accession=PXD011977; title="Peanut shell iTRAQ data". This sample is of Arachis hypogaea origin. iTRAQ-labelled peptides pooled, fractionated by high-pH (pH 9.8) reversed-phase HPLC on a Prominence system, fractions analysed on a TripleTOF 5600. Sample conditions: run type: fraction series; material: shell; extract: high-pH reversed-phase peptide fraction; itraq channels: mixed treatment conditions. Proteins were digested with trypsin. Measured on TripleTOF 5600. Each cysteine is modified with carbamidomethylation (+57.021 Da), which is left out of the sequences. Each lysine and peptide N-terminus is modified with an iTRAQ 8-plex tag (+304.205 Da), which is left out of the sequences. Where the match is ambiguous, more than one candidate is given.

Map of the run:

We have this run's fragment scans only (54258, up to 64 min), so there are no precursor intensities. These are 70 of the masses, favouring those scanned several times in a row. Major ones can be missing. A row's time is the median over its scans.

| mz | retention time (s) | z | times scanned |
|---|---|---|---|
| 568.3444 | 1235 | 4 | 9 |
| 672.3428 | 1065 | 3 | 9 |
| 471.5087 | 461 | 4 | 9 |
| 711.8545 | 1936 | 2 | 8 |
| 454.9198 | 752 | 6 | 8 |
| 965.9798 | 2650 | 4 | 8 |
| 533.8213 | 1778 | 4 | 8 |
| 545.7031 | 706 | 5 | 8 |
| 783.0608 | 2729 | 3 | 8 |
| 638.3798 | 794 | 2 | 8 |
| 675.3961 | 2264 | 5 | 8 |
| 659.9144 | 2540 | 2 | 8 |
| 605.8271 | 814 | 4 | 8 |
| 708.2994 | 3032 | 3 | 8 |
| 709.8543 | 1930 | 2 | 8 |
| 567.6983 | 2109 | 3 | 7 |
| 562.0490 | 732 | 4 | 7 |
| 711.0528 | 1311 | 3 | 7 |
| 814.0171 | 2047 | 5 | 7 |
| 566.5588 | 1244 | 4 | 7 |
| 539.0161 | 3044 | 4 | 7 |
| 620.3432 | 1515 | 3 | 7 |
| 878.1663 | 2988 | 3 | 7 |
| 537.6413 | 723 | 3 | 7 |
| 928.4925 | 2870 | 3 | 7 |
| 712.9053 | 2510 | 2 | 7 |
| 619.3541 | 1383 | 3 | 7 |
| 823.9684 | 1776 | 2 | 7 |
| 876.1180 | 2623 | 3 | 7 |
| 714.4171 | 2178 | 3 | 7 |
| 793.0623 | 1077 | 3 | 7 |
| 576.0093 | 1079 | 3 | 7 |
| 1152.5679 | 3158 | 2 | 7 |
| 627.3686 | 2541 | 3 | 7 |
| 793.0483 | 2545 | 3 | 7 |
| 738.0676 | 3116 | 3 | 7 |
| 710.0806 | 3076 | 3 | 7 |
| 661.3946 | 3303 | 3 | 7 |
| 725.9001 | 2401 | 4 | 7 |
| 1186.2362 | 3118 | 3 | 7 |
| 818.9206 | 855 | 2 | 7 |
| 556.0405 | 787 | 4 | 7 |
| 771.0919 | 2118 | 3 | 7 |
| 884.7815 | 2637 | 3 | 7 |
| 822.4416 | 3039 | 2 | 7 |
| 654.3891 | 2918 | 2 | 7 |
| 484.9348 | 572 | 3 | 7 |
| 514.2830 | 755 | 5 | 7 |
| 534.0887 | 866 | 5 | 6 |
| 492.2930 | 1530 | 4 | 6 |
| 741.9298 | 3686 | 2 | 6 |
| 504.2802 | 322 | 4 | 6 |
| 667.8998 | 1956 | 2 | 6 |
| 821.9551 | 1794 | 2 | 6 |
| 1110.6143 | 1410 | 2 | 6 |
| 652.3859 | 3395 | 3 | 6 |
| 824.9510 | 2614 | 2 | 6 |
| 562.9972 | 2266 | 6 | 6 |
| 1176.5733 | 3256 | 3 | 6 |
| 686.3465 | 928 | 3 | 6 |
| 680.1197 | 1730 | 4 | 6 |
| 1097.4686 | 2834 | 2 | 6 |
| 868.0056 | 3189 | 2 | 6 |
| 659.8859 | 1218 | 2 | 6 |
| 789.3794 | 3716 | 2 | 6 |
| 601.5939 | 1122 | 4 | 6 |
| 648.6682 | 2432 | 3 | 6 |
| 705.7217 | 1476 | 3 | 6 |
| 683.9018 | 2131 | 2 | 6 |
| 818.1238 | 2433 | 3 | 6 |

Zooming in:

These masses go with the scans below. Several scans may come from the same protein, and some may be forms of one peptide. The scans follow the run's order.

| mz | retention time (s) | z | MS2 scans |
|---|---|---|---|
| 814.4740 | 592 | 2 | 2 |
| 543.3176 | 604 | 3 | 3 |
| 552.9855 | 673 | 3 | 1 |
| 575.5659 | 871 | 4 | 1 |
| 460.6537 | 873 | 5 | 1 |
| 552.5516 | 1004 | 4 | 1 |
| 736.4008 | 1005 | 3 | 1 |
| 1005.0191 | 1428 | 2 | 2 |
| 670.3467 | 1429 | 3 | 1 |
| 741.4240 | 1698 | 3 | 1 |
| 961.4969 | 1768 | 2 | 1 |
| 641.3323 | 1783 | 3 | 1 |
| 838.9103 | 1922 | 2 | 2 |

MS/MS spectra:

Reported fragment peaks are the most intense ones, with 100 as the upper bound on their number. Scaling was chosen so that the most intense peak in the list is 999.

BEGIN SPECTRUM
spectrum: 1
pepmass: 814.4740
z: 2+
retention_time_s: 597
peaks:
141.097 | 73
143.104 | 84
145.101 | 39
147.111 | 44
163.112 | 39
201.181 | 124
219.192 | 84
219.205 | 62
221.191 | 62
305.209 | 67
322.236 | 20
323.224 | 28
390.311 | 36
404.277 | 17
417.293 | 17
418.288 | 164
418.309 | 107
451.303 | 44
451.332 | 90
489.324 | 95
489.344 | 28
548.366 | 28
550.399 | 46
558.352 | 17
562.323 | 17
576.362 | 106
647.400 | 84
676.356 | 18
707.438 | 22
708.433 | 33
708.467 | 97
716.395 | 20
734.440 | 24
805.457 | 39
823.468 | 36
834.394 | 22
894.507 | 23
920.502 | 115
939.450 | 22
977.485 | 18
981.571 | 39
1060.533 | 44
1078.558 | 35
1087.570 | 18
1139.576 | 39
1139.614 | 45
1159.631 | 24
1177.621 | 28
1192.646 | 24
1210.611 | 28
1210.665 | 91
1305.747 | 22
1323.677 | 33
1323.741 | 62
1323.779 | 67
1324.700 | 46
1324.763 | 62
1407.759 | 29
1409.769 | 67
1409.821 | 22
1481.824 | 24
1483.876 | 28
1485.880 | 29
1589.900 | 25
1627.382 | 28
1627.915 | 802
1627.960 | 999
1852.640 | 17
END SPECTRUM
Sequences that fit:
1. LASASADGTVK [0.99]
Source protein: Enhancer of mRNA-decapping protein 4 WD40 repeat region domain-containing protein (Ahy_B04g069650, A0A444ZD55)
Fragment ions: 305.209: cleaved tag, 418.288: b1, 489.324: b2, 548.366: a3, 558.352: b3-H2O, 576.362: b3, 647.400: b4, 708.467: y4, 734.440: b5, 805.457: b6, 823.468: y5, 894.507: y6, 920.502: b7, 981.571: y7, 1060.533: b9-H2O, 1078.558: b9, 1139.614: y9, 1159.631: b10-H2O, 1177.621: b10, 1192.646: y10-H2O, 1210.665: y10

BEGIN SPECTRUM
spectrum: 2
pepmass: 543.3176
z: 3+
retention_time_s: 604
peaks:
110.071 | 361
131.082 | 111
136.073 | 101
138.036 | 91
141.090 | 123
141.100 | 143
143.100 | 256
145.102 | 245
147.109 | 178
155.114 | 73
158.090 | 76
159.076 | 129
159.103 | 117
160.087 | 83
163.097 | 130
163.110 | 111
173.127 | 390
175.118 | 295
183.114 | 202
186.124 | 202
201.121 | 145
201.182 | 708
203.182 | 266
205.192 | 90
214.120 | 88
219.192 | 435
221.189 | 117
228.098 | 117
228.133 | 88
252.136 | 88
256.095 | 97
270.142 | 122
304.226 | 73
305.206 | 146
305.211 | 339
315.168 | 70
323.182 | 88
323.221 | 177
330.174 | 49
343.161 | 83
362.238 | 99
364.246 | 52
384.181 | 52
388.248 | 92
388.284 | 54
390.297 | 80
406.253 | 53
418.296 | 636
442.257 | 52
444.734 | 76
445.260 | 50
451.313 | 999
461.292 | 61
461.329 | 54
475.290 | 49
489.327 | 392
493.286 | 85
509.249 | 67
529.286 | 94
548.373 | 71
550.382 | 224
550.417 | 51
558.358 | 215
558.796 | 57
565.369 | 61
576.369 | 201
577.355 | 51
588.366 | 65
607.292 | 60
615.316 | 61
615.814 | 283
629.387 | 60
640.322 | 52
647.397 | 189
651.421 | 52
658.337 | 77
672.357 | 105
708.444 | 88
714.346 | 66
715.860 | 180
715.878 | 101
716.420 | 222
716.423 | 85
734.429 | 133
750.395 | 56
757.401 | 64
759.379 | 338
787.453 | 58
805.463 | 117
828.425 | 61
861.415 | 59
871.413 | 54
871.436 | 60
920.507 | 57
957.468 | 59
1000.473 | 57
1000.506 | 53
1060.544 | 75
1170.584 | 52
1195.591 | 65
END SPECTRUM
Same neutral mass as scan 1, at another charge and at about the same time. The peaks in common include that scan's b1, b2, b3, b4, b5, b6 and b7.
Sequences that fit:
1. LASASADGTVK [0.99]
Source protein: Enhancer of mRNA-decapping protein 4 WD40 repeat region domain-containing protein (Ahy_B04g069650, A0A444ZD55)
Fragment ions: 305.211: cleaved tag, 390.297: a1, 418.296: b1, 451.313: y1, 461.329: a2, 489.327: b2, 548.373: a3, 550.382: y2, 558.358: b3-H2O, 576.369: b3, 629.387: b4-H2O, 647.397: b4, 651.421: y3, 708.444: y4, 716.423: b5-H2O, 734.429: b5, 787.453: b6-H2O, 805.463: b6, 920.507: b7, 1060.544: b9-H2O

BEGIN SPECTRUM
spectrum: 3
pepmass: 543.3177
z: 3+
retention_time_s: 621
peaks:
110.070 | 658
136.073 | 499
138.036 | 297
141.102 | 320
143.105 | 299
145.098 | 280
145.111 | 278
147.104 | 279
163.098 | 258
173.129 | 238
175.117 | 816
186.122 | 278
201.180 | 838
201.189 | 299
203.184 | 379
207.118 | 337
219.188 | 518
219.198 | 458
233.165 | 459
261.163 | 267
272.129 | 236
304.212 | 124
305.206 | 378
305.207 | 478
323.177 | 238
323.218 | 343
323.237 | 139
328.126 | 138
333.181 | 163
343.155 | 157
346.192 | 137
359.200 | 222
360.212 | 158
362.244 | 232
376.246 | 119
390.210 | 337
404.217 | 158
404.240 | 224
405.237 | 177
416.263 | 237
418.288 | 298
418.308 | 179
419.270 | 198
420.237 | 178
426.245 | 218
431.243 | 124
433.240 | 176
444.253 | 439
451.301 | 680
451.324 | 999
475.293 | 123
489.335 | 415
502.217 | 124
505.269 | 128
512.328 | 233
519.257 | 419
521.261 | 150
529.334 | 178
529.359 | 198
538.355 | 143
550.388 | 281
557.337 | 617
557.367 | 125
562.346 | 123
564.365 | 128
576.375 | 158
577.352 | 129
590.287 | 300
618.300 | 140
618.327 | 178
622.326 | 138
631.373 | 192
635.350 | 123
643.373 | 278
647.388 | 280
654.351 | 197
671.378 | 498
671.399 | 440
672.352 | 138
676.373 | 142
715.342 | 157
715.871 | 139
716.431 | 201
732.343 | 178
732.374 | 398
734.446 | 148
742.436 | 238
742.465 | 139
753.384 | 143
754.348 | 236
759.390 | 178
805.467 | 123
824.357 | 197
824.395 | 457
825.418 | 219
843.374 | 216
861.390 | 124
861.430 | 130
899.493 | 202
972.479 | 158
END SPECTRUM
The same precursor as scan 2 and at about the same time. Shared peaks include that scan's b2, b3, b5, b6, y1 and y2.
Sequences that fit:
1. LASASADGTVK [0.90]
Source protein: Enhancer of mRNA-decapping protein 4 WD40 repeat region domain-containing protein (Ahy_B04g069650, A0A444ZD55)
Fragment ions: 418.308: b1, 451.324: y1, 489.335: b2, 550.388: y2, 576.375: b3, 716.431: b5-H2O, 734.446: b5, 805.467: b6

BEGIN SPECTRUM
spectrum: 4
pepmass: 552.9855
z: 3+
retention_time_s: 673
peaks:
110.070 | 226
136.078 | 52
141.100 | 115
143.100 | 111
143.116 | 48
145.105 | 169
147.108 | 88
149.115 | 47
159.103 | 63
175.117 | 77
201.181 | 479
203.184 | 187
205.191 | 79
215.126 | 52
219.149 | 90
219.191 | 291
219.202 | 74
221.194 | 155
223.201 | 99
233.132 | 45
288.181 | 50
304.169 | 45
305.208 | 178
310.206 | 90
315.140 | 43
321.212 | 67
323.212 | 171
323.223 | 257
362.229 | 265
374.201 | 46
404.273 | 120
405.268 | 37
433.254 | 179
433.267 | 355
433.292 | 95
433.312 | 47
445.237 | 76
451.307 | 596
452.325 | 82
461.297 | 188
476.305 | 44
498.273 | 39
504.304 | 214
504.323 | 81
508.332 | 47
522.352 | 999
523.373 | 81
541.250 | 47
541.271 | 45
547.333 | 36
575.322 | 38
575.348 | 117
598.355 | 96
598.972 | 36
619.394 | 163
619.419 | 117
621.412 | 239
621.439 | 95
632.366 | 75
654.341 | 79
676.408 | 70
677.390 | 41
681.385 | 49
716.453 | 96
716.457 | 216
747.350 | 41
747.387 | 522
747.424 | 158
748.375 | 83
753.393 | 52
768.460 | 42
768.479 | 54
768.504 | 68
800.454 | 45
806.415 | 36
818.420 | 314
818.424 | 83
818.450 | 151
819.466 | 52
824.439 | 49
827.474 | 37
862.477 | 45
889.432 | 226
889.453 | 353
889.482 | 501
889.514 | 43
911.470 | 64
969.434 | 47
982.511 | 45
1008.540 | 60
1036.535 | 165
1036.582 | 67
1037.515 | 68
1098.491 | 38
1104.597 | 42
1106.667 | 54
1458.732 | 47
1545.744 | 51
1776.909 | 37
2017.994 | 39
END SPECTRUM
Sequences that fit:
1. QAAGDAAFVAK [0.99]
Source protein: Mitochondrial import receptor subunit TOM9-2 (Ahy_A02g009347, A0A445EGT1)
Fragment ions: 305.208: cleaved tag, 405.268: a1, 433.267: b1, 451.307: y1, 476.305: a2, 504.304: b2, 522.352: y2, 575.348: b3, 621.412: y3, 632.366: b4, 747.387: b5, 768.504: y4, 818.424: b6, 889.482: b7, 1008.540: y7-NH3, 1036.535: b8

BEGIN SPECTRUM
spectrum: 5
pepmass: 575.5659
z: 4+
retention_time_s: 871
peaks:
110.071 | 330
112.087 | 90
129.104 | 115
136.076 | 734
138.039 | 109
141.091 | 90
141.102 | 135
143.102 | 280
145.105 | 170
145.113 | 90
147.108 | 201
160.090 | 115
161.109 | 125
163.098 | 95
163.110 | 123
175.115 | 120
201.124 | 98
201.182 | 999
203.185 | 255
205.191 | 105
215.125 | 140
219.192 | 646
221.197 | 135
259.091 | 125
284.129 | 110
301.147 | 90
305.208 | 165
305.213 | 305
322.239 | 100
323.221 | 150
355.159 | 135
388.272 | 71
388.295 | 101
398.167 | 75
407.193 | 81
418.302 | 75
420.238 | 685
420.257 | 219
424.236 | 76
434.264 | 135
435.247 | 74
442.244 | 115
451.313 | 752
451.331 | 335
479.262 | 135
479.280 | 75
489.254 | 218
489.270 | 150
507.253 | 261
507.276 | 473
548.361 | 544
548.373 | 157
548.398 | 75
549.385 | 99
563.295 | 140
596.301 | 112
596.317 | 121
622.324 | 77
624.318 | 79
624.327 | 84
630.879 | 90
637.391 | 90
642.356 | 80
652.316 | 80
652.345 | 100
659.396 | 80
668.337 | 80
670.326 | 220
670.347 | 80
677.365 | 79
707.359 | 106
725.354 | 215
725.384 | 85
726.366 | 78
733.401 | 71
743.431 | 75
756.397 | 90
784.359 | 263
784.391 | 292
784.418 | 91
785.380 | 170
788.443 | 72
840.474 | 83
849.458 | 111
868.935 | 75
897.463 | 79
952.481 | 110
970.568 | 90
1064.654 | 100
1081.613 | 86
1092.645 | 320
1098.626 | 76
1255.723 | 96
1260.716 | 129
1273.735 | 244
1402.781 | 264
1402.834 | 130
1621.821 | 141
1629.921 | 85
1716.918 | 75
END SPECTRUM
Sequences that fit:
1. DSYNIEGVRPADNIK [0.99]
Source protein: Enhancer of mRNA-decapping protein 4 WD40 repeat region domain-containing protein (Ahy_B04g069650, A0A444ZD55)
Fragment ions: 112.087: imm. R-NH3, 136.076: imm. Y, 305.213: cleaved tag, 398.167: internal PADN, 420.238: b1, 442.244: internal EGVR, 451.313: y1, 479.280: a2, 489.254: b2-H2O, 507.276: b2, 637.391: y9++, 652.316: b3-H2O, 670.326: b3, 784.391: b4, 897.463: b5, 1255.723: y9-H2O, 1273.735: y9, 1402.781: y10, 1621.821: b12, 1629.921: y12

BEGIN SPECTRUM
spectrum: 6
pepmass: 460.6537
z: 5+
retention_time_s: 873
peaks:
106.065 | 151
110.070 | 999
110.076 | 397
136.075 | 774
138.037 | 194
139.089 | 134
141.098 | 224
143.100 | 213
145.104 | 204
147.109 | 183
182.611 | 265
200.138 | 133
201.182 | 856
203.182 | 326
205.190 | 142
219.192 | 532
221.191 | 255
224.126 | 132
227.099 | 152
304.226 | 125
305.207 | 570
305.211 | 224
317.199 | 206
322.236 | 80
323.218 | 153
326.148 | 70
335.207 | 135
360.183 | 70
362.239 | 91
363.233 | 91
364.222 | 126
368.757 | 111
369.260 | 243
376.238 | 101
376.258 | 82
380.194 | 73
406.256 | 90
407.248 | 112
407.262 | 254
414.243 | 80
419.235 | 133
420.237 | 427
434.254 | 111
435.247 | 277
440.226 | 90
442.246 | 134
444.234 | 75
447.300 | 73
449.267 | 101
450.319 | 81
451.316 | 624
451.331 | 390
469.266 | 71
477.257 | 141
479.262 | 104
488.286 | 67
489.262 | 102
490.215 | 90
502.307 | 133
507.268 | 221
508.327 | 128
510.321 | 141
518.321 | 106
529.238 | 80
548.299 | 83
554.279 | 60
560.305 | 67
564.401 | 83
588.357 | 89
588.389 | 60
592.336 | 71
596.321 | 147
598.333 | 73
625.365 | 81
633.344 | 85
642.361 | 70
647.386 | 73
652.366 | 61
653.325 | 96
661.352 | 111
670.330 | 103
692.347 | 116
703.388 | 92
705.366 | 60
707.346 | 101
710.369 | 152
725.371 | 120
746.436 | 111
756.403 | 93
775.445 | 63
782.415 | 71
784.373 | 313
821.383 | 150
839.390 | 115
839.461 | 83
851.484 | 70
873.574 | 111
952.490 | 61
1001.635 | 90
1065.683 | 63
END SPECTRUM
Same neutral mass as scan 5, at another charge and at about the same time. The peaks in common include that scan's b1, b2, b3, b4 and y1.
Sequences that fit:
1. DSYNIEGVRPADNIK [0.99]
Source protein: Enhancer of mRNA-decapping protein 4 WD40 repeat region domain-containing protein (Ahy_B04g069650, A0A444ZD55)
Fragment ions: 136.075: imm. Y, 305.211: cleaved tag, 420.237: b1, 451.316: y1, 489.262: b2-H2O, 507.268: b2, 564.401: y2, 598.333: y13+++, 670.330: b3, 784.373: b4

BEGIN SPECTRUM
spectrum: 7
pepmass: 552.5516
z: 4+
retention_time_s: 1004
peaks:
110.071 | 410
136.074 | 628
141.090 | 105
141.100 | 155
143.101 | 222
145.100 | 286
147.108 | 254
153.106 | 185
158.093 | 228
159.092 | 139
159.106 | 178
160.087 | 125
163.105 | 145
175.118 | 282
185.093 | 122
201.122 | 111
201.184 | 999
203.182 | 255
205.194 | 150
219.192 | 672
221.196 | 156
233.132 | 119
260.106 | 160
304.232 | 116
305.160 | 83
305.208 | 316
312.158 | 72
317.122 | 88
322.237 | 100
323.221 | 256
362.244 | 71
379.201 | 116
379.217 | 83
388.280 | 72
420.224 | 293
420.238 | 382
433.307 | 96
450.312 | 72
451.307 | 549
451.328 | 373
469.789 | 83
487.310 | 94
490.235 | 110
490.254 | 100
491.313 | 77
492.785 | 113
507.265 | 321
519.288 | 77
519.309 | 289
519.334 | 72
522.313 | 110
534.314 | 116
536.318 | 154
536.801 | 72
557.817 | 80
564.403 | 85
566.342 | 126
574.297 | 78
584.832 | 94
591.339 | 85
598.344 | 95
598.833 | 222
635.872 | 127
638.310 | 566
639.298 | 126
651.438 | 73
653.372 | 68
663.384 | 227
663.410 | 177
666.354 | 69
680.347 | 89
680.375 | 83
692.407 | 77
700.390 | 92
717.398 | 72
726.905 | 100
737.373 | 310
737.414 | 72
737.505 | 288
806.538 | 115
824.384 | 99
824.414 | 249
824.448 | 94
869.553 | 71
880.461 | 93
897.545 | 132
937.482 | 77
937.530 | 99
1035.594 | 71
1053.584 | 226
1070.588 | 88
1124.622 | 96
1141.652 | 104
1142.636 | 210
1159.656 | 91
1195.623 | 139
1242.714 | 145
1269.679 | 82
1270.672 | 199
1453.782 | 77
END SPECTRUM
Sequences that fit:
1. KCSSAQLSVMQGFR [0.99]
Source protein: Pectin acetylesterase (Ahy_A01g003776, A0A445ETU5)
Fragment ions: 158.093: y1-NH3, 175.118: y1, 305.160: y2-NH3, 490.235: y4-NH3, 492.785: b3++, 507.265: y4, 536.318: b4++, 638.310: y5, 692.407: b7++, 726.905: b8-H2O++, 737.373: y6, 737.505: b1, 824.414: y7, 869.553: a2, 897.545: b2, 937.482: y8, 1053.584: b4-H2O, 1124.622: b5-H2O, 1142.636: b5, 1453.782: b8-NH3

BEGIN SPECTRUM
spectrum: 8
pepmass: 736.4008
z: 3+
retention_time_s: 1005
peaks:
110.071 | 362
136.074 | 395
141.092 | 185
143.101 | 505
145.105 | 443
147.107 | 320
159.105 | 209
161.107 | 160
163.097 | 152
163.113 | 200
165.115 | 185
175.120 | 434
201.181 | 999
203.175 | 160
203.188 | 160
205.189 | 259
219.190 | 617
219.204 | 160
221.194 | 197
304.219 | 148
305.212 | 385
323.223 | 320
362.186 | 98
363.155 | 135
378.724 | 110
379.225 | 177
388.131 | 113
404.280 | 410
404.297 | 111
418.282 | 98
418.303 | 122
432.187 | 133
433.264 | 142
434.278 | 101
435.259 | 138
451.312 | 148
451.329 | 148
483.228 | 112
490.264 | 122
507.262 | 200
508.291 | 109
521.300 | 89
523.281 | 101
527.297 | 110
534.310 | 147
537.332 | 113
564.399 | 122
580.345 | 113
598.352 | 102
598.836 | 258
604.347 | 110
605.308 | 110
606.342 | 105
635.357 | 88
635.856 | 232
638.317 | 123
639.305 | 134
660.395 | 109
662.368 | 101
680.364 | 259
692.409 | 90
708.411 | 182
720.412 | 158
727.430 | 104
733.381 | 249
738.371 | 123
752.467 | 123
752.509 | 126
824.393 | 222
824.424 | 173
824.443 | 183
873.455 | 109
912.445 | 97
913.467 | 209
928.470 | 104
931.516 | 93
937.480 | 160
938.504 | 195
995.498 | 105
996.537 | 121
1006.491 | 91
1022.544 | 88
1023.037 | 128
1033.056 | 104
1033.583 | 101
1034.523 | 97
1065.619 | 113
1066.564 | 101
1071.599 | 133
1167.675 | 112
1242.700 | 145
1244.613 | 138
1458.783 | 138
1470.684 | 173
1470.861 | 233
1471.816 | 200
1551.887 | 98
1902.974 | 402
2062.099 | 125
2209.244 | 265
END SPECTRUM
The same neutral mass as scan 7, at another charge and at about the same time. The peaks in common include that scan's b7++, y1, y4, y5 and y8.
Sequences that fit:
1. KCSSAQLSVMQGFR [0.90]
Source protein: Pectin acetylesterase (Ahy_A01g003776, A0A445ETU5)
Fragment ions: 175.120: y1, 305.212: cleaved tag, 362.186: y3-NH3, 507.262: y4, 527.297: b4-H2O++, 635.856: b6++, 638.317: y5, 692.409: b7++, 824.393: y7, 937.480: y8, 1071.599: b4, 1470.684: y13, 1551.887: b9-H2O

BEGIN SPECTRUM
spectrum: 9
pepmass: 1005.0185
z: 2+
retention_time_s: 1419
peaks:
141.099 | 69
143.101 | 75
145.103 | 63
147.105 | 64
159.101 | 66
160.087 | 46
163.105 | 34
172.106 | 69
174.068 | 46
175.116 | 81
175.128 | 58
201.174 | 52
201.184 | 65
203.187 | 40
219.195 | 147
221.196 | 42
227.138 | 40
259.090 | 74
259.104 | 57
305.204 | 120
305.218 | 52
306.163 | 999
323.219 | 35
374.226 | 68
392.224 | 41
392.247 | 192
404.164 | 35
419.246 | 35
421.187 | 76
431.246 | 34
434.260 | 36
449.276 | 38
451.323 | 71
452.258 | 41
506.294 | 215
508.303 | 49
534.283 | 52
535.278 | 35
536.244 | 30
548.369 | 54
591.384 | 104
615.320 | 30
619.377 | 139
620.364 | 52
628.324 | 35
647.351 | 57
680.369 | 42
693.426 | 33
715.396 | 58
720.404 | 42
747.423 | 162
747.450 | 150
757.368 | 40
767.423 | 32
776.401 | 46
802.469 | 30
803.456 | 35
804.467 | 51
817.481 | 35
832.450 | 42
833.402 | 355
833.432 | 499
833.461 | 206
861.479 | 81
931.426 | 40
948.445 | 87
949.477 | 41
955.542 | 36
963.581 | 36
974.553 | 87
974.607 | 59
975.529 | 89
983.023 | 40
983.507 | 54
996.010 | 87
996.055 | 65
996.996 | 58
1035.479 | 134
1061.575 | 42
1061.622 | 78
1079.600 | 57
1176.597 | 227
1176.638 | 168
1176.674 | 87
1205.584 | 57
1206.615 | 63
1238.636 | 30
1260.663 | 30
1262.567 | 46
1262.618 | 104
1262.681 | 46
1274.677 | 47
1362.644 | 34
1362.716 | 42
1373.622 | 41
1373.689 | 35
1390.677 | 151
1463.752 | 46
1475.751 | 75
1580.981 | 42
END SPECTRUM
Sequences that fit:
1. SGGIQGGISN(deam)GEIIN(deam)MR [0.99]
Source protein: Chorismate synthase (Ahy_A09g041490, A0A445BCY7)
Fragment ions: 175.116: y1, 306.163: y2, 392.247: b1, 404.164: y3-NH3, 421.187: y3, 506.294: b3, 619.377: b4, 647.351: y5, 747.423: b5, 776.401: y6, 804.467: b6, 833.432: y7, 861.479: b7, 931.426: y8-NH3, 948.445: y8, 974.553: b8, 996.010: precursor-H2O++, 1035.479: y9, 1061.575: b9, 1176.597: b10, 1205.584: y11, 1262.618: y12, 1373.622: y13-NH3, 1390.677: y13, 1475.751: b13

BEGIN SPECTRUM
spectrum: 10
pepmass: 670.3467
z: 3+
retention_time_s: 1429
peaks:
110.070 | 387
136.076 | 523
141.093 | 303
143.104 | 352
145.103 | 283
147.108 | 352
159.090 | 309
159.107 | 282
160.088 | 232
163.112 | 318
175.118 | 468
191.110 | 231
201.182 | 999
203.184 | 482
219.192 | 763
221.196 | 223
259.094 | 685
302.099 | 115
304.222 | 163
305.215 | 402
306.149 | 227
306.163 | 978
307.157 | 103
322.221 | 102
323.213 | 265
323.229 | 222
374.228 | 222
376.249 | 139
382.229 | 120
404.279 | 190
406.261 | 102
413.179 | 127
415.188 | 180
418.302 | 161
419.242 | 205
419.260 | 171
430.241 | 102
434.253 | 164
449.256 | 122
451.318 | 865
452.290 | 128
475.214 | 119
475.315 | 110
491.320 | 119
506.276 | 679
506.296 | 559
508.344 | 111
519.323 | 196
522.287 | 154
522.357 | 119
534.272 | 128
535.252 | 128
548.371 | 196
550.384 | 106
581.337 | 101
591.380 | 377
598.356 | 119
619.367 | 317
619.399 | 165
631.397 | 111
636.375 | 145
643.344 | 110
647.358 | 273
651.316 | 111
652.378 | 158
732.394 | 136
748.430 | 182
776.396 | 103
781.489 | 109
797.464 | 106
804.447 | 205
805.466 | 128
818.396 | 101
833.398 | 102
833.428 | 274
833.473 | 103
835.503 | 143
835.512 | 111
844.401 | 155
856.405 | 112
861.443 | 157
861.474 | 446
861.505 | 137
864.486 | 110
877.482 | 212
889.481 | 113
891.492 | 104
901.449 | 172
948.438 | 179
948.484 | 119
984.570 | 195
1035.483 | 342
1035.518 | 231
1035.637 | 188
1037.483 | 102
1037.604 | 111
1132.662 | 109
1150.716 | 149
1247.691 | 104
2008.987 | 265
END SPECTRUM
Same neutral mass as scan 9, at another charge and at about the same time. Recurring here: scan 9's b7, y1, y2, y5, y6, y7, y8 and y9.
Sequences that fit:
1. SGGIQGGISN(deam)GEIIN(deam)MR [0.98]
Source protein: Chorismate synthase (Ahy_A09g041490, A0A445BCY7)
Fragment ions: 175.118: y1, 305.215: cleaved tag, 306.163: y2, 506.296: b3, 534.272: y4, 591.380: a4, 619.367: b4, 647.358: y5, 776.396: y6, 804.447: b6, 833.428: y7, 861.474: b7, 948.438: y8, 1035.483: y9

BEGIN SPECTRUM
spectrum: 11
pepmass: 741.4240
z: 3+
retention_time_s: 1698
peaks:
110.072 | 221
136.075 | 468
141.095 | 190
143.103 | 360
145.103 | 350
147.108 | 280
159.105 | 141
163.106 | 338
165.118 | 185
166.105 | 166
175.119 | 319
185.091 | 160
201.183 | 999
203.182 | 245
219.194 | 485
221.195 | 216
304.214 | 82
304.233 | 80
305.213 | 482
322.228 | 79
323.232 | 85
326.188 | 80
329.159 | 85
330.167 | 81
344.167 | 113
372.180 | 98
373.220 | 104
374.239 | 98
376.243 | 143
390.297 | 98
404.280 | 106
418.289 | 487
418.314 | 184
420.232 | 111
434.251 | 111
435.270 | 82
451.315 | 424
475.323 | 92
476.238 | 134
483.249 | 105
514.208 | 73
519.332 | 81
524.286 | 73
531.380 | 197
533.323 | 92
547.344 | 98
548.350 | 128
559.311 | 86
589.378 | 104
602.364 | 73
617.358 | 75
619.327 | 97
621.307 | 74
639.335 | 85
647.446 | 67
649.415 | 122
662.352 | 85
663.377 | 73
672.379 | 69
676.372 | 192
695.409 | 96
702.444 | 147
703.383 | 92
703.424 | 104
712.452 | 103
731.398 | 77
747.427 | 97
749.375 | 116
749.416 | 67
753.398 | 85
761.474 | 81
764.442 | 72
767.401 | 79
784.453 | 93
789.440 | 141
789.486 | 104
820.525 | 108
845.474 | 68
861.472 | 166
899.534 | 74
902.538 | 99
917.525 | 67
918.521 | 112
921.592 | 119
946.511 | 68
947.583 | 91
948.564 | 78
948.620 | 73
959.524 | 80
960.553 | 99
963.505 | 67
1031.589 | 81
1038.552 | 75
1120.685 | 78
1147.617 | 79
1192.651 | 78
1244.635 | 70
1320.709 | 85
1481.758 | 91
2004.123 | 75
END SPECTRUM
Sequences that fit:
1. IEELLQEDQNVKR [0.90]
Source protein: dynamin GTPase (Ahy_B01g056286, A0A445AYL0)
Fragment ions: 175.119: y1, 304.214: y2++, 305.213: cleaved tag, 390.297: a1, 418.289: b1, 519.332: a2, 547.344: b2, 559.311: y11+++, 676.372: b3, 820.525: y4, 902.538: b5, 948.564: y5, 1192.651: y7, 1320.709: y8

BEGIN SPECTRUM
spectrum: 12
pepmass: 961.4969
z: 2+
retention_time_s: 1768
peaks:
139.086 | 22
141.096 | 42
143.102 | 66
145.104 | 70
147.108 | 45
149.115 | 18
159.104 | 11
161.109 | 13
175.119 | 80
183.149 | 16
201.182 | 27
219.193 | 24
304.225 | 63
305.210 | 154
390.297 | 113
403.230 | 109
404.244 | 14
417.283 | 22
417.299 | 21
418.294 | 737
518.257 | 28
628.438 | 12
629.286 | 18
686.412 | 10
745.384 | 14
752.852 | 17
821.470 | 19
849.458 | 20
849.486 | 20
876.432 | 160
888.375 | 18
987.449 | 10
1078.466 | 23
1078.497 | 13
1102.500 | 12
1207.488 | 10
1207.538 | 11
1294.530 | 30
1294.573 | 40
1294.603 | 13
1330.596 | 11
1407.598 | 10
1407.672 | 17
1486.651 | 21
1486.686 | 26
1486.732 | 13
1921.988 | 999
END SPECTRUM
Sequences that fit:
1. IPLSESDMQVDLDR [0.99]
Source protein: Chorismate synthase (Ahy_A09g041490, A0A445BCY7)
Fragment ions: 175.119: y1, 390.297: a1, 403.230: y3, 418.294: b1, 518.257: y4, 628.438: b3, 745.384: y6, 752.852: y13++, 876.432: y7, 1078.497: y9, 1207.538: y10, 1294.573: y11, 1486.686: y13-H2O, 1921.988: precursor

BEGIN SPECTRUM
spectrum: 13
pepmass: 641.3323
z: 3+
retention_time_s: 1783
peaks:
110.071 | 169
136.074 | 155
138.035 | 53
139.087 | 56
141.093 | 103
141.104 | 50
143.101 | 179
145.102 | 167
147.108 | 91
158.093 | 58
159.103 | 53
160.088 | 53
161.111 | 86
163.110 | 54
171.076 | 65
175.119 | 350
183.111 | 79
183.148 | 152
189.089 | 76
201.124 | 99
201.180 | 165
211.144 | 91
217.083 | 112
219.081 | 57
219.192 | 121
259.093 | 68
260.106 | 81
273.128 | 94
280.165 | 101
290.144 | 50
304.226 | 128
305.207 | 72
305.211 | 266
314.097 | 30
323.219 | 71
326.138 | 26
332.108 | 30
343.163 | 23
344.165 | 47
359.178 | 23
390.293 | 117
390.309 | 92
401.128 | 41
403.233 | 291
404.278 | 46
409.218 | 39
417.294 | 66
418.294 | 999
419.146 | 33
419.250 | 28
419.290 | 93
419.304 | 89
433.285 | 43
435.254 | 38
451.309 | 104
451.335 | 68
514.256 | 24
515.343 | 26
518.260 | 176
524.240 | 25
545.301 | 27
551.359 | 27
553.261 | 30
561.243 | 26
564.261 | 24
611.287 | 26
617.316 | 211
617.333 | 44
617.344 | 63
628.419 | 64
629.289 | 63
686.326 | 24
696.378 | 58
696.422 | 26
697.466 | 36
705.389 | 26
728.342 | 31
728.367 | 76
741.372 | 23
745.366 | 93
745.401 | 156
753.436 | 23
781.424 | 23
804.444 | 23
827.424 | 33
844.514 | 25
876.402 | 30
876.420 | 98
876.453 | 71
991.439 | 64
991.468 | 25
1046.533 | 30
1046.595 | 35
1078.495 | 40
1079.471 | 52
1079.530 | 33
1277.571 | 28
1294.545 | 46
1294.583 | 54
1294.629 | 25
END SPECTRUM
The same neutral mass as scan 12, at another charge and at about the same time. Shared peaks include scan 12's b1, y1, y3, y4, y7, y9 and y11.
Sequences that fit:
1. IPLSESDMQVDLDR [0.99]
Source protein: Chorismate synthase (Ahy_A09g041490, A0A445BCY7)
Fragment ions: 158.093: y1-NH3, 175.119: y1, 290.144: y2, 305.211: cleaved tag, 314.097: internal ESD-H2O, 332.108: internal ESD, 343.163: internal QVD, 390.309: a1, 403.233: y3, 418.294: b1, 515.343: b2, 518.260: y4, 617.333: y5, 697.466: b4-H2O, 728.367: y6-NH3, 844.514: b5, 876.420: y7, 991.439: y8, 1078.495: y9, 1294.545: y11

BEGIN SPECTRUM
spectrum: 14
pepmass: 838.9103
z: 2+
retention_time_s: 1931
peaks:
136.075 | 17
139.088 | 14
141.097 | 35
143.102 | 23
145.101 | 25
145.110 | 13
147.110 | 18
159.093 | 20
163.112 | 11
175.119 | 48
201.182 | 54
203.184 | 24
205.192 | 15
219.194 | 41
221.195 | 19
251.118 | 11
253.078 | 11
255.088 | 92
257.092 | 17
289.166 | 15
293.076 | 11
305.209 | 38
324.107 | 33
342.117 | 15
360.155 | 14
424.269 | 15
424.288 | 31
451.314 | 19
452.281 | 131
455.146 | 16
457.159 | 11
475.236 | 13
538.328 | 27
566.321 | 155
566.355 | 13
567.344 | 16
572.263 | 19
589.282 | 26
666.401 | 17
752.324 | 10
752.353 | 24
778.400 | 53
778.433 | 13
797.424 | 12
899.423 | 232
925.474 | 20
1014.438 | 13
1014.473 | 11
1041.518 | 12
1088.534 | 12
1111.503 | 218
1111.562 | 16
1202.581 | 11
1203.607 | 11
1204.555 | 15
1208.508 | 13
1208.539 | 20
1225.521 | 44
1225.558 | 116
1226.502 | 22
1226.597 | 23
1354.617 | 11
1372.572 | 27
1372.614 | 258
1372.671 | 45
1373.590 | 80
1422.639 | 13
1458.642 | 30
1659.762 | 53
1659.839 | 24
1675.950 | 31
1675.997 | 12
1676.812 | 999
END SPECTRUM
Sequences that fit:
1. FNPDFYNWNR [0.99]
Source protein: Pectin acetylesterase (Ahy_A01g003776, A0A445ETU5)
Fragment ions: 136.075: imm. Y, 159.093: imm. W, 175.119: y1, 289.166: y2, 360.155: internal PDF, 424.288: a1, 452.281: b1, 475.236: y3, 538.328: a2, 566.321: b2, 572.263: y4-NH3, 589.282: y4, 752.353: y5, 778.400: b4, 899.423: y6, 925.474: b5, 1014.438: y7, 1088.534: b6, 1111.503: y8, 1202.581: b7, 1208.508: y9-NH3, 1225.521: y9, 1676.812: precursor

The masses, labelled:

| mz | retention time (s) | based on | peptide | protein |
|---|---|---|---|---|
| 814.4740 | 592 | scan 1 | LASASADGTVK | Enhancer of mRNA-decapping protein 4 WD40 repeat region domain-containing protein (A0A444ZD55) |
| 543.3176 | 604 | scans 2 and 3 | LASASADGTVK | Enhancer of mRNA-decapping protein 4 WD40 repeat region domain-containing protein (A0A444ZD55) |
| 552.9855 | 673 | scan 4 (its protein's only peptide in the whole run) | QAAGDAAFVAK | Mitochondrial import receptor subunit TOM9-2 (A0A445EGT1) (rests on one peptide) |
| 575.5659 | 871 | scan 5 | DSYNIEGVRPADNIK | Enhancer of mRNA-decapping protein 4 WD40 repeat region domain-containing protein (A0A444ZD55) |
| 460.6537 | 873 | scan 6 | DSYNIEGVRPADNIK | Enhancer of mRNA-decapping protein 4 WD40 repeat region domain-containing protein (A0A444ZD55) |
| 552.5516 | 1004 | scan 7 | KCSSAQLSVMQGFR | Pectin acetylesterase (A0A445ETU5) |
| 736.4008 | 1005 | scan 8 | KCSSAQLSVMQGFR | Pectin acetylesterase (A0A445ETU5) |
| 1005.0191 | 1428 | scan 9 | SGGIQGGISN(deam)GEIIN(deam)MR | Chorismate synthase (A0A445BCY7) |
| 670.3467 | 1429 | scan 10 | SGGIQGGISN(deam)GEIIN(deam)MR | Chorismate synthase (A0A445BCY7) |
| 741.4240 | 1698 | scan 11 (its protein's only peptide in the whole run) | IEELLQEDQNVKR | dynamin GTPase (A0A445AYL0) (rests on one peptide) |
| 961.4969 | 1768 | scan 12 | IPLSESDMQVDLDR | Chorismate synthase (A0A445BCY7) |
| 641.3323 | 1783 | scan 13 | IPLSESDMQVDLDR | Chorismate synthase (A0A445BCY7) |
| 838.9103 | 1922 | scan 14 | FNPDFYNWNR | Pectin acetylesterase (A0A445ETU5) |

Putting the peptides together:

- Scans 1, 2, 3, 5 and 6: 2 peptides of Enhancer of mRNA-decapping protein 4 WD40 repeat region domain-containing protein (Ahy_B04g069650, A0A444ZD55). These scans cover residues 508-518 and 964-978 of its 1487 residues.
- Scans 7, 8 and 14: 2 peptides of Pectin acetylesterase (Ahy_A01g003776, A0A445ETU5). These scans cover residues 177-186 and 366-379 of its 466 residues.
- Scans 9, 10, 12 and 13: 2 peptides of Chorismate synthase (Ahy_A09g041490, A0A445BCY7). These scans cover residues 181-194 and 432-448 of its 534 residues.